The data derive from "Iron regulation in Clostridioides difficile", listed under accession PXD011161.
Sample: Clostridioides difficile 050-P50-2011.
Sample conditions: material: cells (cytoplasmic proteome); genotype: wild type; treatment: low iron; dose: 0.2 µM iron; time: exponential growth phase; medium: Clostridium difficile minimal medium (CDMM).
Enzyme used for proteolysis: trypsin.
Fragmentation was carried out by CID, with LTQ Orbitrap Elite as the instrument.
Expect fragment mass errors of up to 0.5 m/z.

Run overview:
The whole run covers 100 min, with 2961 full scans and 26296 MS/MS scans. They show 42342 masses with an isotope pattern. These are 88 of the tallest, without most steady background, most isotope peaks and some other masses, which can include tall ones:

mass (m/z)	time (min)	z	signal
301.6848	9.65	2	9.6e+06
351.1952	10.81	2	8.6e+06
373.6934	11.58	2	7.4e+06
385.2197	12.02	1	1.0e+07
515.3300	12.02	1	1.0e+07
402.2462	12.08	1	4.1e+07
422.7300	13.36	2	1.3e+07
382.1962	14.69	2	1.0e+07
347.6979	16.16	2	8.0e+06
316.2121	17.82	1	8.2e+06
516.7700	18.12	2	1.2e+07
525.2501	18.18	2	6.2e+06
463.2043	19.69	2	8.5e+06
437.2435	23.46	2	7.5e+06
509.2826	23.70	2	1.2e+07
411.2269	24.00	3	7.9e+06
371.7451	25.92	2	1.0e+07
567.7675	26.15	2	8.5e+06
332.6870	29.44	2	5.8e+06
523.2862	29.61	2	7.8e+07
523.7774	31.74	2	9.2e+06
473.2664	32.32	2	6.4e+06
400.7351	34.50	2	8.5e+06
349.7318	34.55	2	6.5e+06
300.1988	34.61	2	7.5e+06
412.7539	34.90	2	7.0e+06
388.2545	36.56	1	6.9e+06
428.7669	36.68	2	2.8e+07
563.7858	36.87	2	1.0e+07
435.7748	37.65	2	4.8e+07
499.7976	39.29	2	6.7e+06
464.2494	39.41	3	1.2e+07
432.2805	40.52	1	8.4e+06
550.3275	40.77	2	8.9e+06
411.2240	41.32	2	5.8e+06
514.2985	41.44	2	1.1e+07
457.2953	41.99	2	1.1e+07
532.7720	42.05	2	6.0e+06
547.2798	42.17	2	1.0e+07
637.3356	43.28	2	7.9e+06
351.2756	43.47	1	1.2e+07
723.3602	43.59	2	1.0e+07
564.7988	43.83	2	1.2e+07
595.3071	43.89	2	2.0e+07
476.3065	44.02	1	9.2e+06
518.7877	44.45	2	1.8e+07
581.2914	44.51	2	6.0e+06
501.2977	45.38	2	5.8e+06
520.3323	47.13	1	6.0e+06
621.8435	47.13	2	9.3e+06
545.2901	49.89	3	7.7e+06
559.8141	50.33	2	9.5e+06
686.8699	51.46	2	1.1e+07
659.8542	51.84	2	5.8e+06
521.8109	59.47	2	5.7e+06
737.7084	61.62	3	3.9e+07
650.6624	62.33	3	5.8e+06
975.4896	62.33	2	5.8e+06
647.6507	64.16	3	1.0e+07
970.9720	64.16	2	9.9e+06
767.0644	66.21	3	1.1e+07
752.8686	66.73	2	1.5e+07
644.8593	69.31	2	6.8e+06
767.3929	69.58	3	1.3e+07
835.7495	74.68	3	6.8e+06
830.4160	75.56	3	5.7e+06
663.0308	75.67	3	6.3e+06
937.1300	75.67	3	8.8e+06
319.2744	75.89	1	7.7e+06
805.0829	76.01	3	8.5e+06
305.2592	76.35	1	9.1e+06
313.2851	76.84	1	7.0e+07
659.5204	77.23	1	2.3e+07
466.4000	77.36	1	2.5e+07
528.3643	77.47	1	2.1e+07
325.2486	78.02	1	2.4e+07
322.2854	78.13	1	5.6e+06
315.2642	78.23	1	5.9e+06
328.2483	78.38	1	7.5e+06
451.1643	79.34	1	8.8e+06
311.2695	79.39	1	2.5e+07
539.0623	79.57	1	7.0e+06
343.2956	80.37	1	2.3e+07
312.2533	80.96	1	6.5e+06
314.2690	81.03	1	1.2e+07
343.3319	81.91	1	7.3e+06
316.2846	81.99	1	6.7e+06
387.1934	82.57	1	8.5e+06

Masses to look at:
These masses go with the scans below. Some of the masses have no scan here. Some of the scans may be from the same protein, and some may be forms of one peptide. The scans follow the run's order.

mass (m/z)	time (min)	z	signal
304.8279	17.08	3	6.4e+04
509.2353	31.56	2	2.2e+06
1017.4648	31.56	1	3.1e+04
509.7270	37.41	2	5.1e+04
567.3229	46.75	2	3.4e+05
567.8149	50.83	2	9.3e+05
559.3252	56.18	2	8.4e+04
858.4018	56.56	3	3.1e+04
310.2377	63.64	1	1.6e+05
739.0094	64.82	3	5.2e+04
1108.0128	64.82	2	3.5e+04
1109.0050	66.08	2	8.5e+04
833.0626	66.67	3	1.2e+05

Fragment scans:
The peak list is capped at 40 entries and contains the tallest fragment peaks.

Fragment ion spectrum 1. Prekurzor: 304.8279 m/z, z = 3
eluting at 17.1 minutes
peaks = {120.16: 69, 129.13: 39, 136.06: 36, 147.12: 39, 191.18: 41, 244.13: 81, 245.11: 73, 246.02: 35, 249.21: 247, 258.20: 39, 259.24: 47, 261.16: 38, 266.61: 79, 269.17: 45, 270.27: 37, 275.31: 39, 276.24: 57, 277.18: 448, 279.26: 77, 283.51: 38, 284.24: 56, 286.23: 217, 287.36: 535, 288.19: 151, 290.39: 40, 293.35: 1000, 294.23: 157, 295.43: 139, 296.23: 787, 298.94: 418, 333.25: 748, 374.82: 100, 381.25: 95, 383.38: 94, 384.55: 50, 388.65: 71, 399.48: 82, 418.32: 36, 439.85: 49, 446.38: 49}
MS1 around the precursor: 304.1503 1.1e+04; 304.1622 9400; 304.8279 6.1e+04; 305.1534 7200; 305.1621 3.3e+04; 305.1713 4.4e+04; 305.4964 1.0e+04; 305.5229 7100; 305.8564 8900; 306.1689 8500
Peptide: FRNNSFK
Assignment confidence: 0.90
Protein: Efflux RND transporter periplasmic adaptor subunit (KRQ00_002861, A0A9P3TYS7)
Peak assignments: y1 at 147.12, b2-H2O at 286.23, precursor-H2O+++ at 298.94, y3 at 381.25, y6++ at 383.38, b3 at 418.32

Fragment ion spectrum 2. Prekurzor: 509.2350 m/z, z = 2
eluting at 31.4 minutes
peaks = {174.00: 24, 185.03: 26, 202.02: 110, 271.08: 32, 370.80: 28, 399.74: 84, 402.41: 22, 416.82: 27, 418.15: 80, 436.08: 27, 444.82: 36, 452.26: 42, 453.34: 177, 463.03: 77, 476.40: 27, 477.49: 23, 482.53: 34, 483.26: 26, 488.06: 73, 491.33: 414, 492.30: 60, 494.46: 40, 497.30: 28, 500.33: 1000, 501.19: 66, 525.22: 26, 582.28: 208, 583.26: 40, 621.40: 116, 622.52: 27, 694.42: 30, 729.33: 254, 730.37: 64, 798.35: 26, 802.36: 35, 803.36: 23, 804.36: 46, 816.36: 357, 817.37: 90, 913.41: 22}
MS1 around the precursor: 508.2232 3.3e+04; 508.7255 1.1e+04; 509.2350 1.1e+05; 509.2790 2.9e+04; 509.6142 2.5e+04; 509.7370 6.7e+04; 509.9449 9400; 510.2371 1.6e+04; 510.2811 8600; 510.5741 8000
Peptide: NSSFGSSGFK
Assignment confidence: 0.99
Protein: Efflux RND transporter periplasmic adaptor subunit (KRQ00_002861, A0A9P3TYS7)
Peak assignments: a2 at 174.00, b2-NH3 at 185.03, b2 at 202.02, b3-H2O at 271.08, y8-H2O++ at 399.74, b4-H2O at 418.15, b4 at 436.08, y9++ at 452.26, precursor-H2O++ at 500.33, y5 at 525.22, y6 at 582.28, y6 M+1 at 583.26, y7 at 729.33, y7 M+1 at 730.37, y8-H2O at 798.35, y8 at 816.36, y8 M+1 at 817.37

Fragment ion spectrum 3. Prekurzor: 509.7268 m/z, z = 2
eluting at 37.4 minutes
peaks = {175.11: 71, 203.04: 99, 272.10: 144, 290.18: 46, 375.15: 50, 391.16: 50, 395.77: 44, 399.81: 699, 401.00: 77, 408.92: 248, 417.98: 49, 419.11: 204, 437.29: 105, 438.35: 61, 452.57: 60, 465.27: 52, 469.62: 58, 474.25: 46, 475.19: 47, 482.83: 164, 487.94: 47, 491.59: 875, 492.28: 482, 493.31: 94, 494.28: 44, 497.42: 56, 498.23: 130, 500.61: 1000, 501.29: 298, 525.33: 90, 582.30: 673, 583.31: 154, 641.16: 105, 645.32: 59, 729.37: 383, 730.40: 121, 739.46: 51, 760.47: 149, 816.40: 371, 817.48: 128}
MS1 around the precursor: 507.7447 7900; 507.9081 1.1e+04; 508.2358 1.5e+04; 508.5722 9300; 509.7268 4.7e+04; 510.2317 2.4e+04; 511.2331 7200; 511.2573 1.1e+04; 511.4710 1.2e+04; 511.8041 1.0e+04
Compared with scan 2, this peptide measures about 0.98 Da heavier. Shared peaks include scan 2's y5, y6, y7 and y8.
Peptide: N(deam)SSFGSSGFK
Assignment confidence: 0.95
Protein: Efflux RND transporter periplasmic adaptor subunit (KRQ00_002861, A0A9P3TYS7)
Peak assignments: a2 at 175.11, b2 at 203.04, b3-H2O at 272.10, b3 at 290.18, y8-H2O++ at 399.81, y8++ at 408.92, b4-H2O at 419.11, b4 at 437.29, precursor-H2O++ at 500.61, y5 at 525.33, y6 at 582.30, y6 M+1 at 583.31, y7 at 729.37, y7 M+1 at 730.40, y8 at 816.40, y8 M+1 at 817.48

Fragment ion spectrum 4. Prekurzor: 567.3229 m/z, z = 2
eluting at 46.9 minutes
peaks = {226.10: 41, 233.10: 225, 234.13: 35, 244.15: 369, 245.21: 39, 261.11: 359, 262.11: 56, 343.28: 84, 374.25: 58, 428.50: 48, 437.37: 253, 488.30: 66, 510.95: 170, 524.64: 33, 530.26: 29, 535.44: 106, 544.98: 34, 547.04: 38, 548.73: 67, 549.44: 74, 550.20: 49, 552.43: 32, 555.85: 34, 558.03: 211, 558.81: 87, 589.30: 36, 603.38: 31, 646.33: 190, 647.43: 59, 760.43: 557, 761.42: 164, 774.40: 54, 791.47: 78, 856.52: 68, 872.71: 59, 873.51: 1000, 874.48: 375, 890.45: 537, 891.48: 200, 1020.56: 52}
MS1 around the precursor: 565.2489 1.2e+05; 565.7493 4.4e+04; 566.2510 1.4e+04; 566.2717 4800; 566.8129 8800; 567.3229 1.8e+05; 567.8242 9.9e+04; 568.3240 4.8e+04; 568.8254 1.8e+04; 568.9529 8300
Peptide: IFINGM(ox)VVPK
Assignment confidence: 0.99
Protein: Efflux RND transporter periplasmic adaptor subunit (KRQ00_002861, A0A9P3TYS7)
Peak assignments: y2-H2O at 226.10, a2 at 233.10, y2 at 244.15, b2 at 261.11, y3 at 343.28, b3 at 374.25, y8++ at 437.37, b4 at 488.30, y9++ at 510.95, precursor-H2O++ at 558.03, y5 at 589.30, y6 at 646.33, y6 M+1 at 647.43, y7 at 760.43, y7 M+1 at 761.42, b7-NH3 at 774.40, b7 at 791.47, y8-NH3 at 856.52, y8 at 873.51, y8 M+1 at 874.48, b8 at 890.45, b8 M+1 at 891.48, y9 at 1020.56

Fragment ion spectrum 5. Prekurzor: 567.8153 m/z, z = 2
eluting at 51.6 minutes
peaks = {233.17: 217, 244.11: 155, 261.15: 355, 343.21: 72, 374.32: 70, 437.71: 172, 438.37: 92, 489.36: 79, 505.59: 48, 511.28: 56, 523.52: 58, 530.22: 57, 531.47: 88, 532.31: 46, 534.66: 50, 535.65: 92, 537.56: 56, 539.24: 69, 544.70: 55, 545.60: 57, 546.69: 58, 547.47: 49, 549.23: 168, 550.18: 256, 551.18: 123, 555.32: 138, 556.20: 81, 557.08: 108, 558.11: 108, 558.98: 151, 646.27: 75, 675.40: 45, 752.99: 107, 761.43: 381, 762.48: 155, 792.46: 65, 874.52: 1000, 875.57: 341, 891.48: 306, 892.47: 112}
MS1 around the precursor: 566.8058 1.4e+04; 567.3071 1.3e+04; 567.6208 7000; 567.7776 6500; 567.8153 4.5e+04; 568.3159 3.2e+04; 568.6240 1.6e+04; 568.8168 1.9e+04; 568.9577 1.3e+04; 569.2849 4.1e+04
Relative to scan 4, the neutral mass is about 0.98 Da heavier. Recurring here: scan 4's b2, b3, y2, y3, y6, y8++ and y9++.
Peptide: IFIN(deam)GM(ox)VVPK
Assignment confidence: 0.99
Protein: Efflux RND transporter periplasmic adaptor subunit (KRQ00_002861, A0A9P3TYS7)
Peak assignments: a2 at 233.17, y2 at 244.11, b2 at 261.15, y3 at 343.21, b3 at 374.32, y8++ at 437.71, b4 at 489.36, y9++ at 511.28, precursor-H2O++ at 558.98, y6 at 646.27, b6-H2O at 675.40, y7 at 761.43, y7 M+1 at 762.48, b7 at 792.46, y8 at 874.52, y8 M+1 at 875.57, b8 at 891.48, b8 M+1 at 892.47

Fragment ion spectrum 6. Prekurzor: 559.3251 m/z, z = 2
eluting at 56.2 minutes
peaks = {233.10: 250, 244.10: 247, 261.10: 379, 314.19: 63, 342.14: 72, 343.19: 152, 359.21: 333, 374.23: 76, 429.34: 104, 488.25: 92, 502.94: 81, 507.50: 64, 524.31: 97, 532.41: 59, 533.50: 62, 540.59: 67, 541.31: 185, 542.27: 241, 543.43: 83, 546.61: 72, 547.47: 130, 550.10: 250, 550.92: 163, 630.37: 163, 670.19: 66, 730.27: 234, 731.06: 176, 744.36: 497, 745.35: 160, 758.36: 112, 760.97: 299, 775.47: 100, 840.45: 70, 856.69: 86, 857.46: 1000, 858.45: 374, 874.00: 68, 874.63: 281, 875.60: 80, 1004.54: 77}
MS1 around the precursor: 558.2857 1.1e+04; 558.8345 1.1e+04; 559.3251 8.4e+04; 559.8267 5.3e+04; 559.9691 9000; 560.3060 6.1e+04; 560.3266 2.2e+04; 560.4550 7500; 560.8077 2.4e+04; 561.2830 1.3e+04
Relative to scan 4, this peptide measures about 16.00 Da lighter. Shared peaks include scan 4's b2, b3, b4, y2 and y3. Moved by the same mass, divided by the ion's charge: scan 4's b7 to 775.47, y6 to 630.37, y7 to 744.36, y8 to 857.46, y8++ to 429.34.
Peptide: IFINGMVVPK
Assignment confidence: 0.99
Protein: Efflux RND transporter periplasmic adaptor subunit (KRQ00_002861, A0A9P3TYS7)
Peak assignments: a2 at 233.10, y2 at 244.10, b2 at 261.10, y3 at 343.19, b3 at 374.23, y8++ at 429.34, b4 at 488.25, y9++ at 502.94, precursor-H2O++ at 550.10, y6 at 630.37, y7 at 744.36, y7 M+1 at 745.35, b7-NH3 at 758.36, b7 at 775.47, y8-NH3 at 840.45, y8 at 857.46, y8 M+1 at 858.45, y9 at 1004.54

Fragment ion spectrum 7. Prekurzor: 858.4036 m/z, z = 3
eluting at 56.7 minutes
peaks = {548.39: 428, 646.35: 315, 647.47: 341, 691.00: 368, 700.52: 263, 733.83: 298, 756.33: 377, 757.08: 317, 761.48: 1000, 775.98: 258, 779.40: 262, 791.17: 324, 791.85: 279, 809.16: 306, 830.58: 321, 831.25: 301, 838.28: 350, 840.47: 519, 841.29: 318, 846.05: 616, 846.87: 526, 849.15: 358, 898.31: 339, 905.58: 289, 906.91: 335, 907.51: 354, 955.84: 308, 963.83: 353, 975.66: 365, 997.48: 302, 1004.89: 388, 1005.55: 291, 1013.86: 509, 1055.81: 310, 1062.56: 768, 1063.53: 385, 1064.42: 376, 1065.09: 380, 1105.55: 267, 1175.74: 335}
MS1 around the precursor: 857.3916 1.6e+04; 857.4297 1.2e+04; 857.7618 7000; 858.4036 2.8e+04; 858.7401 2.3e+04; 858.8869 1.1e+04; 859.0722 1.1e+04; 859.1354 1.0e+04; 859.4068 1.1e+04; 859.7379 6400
Peptide: QTKDFNISGDYELSDVNVTN(deam)GQK
Assignment confidence: 0.75
Runners-up: QTKDFNISGDYELSDVN(deam)VTNGQK, 0.05
Too few site-determining ions to place the modification firmly.
Protein: Efflux RND transporter periplasmic adaptor subunit (KRQ00_002861, A0A9P3TYS7), if the peptide is right
Peak assignments (best match): y5 at 548.39, y6 at 647.47, b13++ at 756.33, y7 at 761.48, y14++ at 791.85, b16++ at 906.91, y9 at 975.66, b18++ at 1013.86, y10 at 1062.56, y10 M+1 at 1063.53, y11 at 1175.74

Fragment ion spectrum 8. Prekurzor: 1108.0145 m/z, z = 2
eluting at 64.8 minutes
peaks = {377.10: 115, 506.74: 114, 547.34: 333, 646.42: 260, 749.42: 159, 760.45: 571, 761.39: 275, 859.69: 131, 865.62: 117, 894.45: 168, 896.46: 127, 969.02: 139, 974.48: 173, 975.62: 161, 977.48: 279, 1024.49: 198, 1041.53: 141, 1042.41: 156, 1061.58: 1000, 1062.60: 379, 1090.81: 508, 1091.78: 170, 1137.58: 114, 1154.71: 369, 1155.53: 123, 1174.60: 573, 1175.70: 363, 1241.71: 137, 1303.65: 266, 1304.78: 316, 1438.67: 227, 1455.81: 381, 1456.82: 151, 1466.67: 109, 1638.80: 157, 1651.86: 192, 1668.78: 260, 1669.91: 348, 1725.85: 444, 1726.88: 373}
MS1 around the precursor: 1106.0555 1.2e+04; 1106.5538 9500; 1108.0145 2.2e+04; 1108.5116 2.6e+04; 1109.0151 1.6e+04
Peptide: DFNISGDYELSDVNVTNGQK
Assignment confidence: 0.99
Protein: Efflux RND transporter periplasmic adaptor subunit (KRQ00_002861, A0A9P3TYS7)
Peak assignments: b3 at 377.10, y5 at 547.34, y6 at 646.42, b7 at 749.42, y7 at 760.45, y7 M+1 at 761.39, y8 at 859.69, b8-H2O at 894.45, y9 at 974.48, b9-NH3 at 1024.49, b9 at 1041.53, y10 at 1061.58, y10 M+1 at 1062.60, b10-NH3 at 1137.58, b10 at 1154.71, b10 M+1 at 1155.53, y11 at 1174.60, y11 M+1 at 1175.70, b11 at 1241.71, y12 at 1303.65, b13-NH3 at 1438.67, b13 at 1455.81, b13 M+1 at 1456.82, y13 at 1466.67, y15 at 1638.80, b15-NH3 at 1651.86, b15 at 1668.78, y16 at 1725.85, y16 M+1 at 1726.88

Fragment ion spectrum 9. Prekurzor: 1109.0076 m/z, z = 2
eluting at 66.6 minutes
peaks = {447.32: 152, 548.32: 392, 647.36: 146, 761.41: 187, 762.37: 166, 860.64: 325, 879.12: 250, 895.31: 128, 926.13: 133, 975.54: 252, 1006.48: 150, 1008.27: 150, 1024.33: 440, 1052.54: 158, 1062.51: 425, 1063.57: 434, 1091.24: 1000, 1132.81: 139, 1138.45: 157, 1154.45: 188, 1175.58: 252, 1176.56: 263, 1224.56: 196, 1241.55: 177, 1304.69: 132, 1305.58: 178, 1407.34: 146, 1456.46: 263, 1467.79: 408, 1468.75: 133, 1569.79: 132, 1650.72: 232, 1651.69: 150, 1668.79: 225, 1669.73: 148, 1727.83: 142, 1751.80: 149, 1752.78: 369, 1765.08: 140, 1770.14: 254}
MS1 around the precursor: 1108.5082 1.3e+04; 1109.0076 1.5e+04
Peptide: DFNISGDYELSDVNVTN(deam)GQK picked at isotope +1
Assignment confidence: 0.40
Protein: Efflux RND transporter periplasmic adaptor subunit (KRQ00_002861, A0A9P3TYS7), if the peptide is right
Peak assignments: y4 at 447.32, y5 at 548.32, y6 at 647.36, y7 at 761.41, y8 at 860.64, b8-NH3 at 895.31, y9 at 975.54, b9-NH3 at 1024.33, y10 at 1062.51, b10 at 1154.45, y11 at 1175.58, b11-NH3 at 1224.56, b11 at 1241.55, y12 at 1304.69, y13 at 1467.79, y13 M+1 at 1468.75, b14 at 1569.79, b15-H2O at 1650.72, b15-H2O M+1 at 1651.69, b15 at 1668.79, b15 M+1 at 1669.73, b16-H2O at 1751.80, b16-NH3 at 1752.78

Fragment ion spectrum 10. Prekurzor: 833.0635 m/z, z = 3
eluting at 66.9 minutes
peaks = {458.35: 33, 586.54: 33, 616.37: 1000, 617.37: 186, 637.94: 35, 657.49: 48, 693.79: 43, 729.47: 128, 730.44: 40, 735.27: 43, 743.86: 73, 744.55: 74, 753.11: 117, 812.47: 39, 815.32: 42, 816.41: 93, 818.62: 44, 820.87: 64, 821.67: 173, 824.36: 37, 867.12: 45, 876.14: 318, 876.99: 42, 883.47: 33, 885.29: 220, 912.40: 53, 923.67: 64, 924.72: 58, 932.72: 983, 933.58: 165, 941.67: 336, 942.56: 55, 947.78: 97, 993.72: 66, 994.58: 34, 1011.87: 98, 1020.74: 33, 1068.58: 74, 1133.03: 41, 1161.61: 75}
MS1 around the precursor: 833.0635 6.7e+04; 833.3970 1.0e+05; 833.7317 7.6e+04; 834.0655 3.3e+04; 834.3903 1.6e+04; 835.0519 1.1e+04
Peptide: NTELQANENFIETYTIPENEK
Assignment confidence: 0.90
Protein: Efflux RND transporter periplasmic adaptor subunit (KRQ00_002861, A0A9P3TYS7)
Peak assignments: b4 at 458.35, y5 at 616.37, y5 M+1 at 617.37, b11++ at 637.94, b6 at 657.49, y6 at 729.47, y6 M+1 at 730.44, b13++ at 753.11, y7-H2O at 812.47, b15-H2O++ at 876.14, b8-NH3 at 883.47, b15++ at 885.29, b16-H2O++ at 932.72, b16++ at 941.67, y16-H2O++ at 947.78, y17-H2O++ or y17-NH3++ at 1011.87, y17++ at 1020.74, b10 at 1161.61

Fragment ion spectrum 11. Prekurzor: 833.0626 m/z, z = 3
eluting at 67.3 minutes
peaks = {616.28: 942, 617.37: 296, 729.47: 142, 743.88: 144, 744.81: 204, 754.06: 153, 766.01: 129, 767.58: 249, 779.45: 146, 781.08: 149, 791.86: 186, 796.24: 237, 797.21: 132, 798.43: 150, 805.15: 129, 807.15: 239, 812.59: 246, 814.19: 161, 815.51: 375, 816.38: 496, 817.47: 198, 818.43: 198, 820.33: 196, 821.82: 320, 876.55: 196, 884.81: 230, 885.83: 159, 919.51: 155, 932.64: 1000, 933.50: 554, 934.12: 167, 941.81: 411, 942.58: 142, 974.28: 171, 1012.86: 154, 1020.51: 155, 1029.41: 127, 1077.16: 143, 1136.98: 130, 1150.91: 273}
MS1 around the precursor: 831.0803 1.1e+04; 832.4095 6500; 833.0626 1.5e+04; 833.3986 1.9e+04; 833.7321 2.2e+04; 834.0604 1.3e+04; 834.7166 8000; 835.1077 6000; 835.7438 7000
The same precursor as scan 10 and at about the same time. Shared peaks include that scan's b15++, b16++, y5, y6 and y17++.
Peptide: NTELQANENFIETYTIPENEK
Assignment confidence: 0.60
Protein: Efflux RND transporter periplasmic adaptor subunit (KRQ00_002861, A0A9P3TYS7), if the peptide is right
Peak assignments: y5 at 616.28, y5 M+1 at 617.37, y6 at 729.47, b15++ at 884.81, b16-H2O++ at 932.64, b16++ at 941.81, y17++ at 1020.51, y18++ at 1077.16

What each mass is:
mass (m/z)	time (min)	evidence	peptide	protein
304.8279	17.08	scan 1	FRNNSFK	Efflux RND transporter periplasmic adaptor subunit (A0A9P3TYS7)
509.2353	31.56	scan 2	NSSFGSSGFK	Efflux RND transporter periplasmic adaptor subunit (A0A9P3TYS7)
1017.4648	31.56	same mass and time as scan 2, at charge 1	NSSFGSSGFK	Efflux RND transporter periplasmic adaptor subunit (A0A9P3TYS7)
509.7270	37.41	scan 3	N(deam)SSFGSSGFK	Efflux RND transporter periplasmic adaptor subunit (A0A9P3TYS7)
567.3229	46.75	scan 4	IFINGM(ox)VVPK	Efflux RND transporter periplasmic adaptor subunit (A0A9P3TYS7)
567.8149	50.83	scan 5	IFIN(deam)GM(ox)VVPK	Efflux RND transporter periplasmic adaptor subunit (A0A9P3TYS7)
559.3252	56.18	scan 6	IFINGMVVPK	Efflux RND transporter periplasmic adaptor subunit (A0A9P3TYS7)
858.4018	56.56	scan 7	QTKDFNISGDYELSDVNVTN(deam)GQK (uncertain)	Efflux RND transporter periplasmic adaptor subunit (A0A9P3TYS7), if the peptide is right
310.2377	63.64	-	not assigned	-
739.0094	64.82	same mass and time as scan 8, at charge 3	DFNISGDYELSDVNVTNGQK	Efflux RND transporter periplasmic adaptor subunit (A0A9P3TYS7)
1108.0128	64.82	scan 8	DFNISGDYELSDVNVTNGQK	Efflux RND transporter periplasmic adaptor subunit (A0A9P3TYS7)
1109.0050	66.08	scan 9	DFNISGDYELSDVNVTN(deam)GQK picked at isotope +1 (only a guess)	Efflux RND transporter periplasmic adaptor subunit (A0A9P3TYS7), if the peptide is right
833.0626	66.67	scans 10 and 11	NTELQANENFIETYTIPENEK	Efflux RND transporter periplasmic adaptor subunit (A0A9P3TYS7)

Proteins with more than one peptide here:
- Scans 1, 2, 3, 4, 5, 6, 8 and 10: 5 peptides of Efflux RND transporter periplasmic adaptor subunit (KRQ00_002861, A0A9P3TYS7). These scans cover residues 12-18, 24-33, 73-103 and 107-126 of its 409 residues. Scans 7, 9 and 11 may belong here too.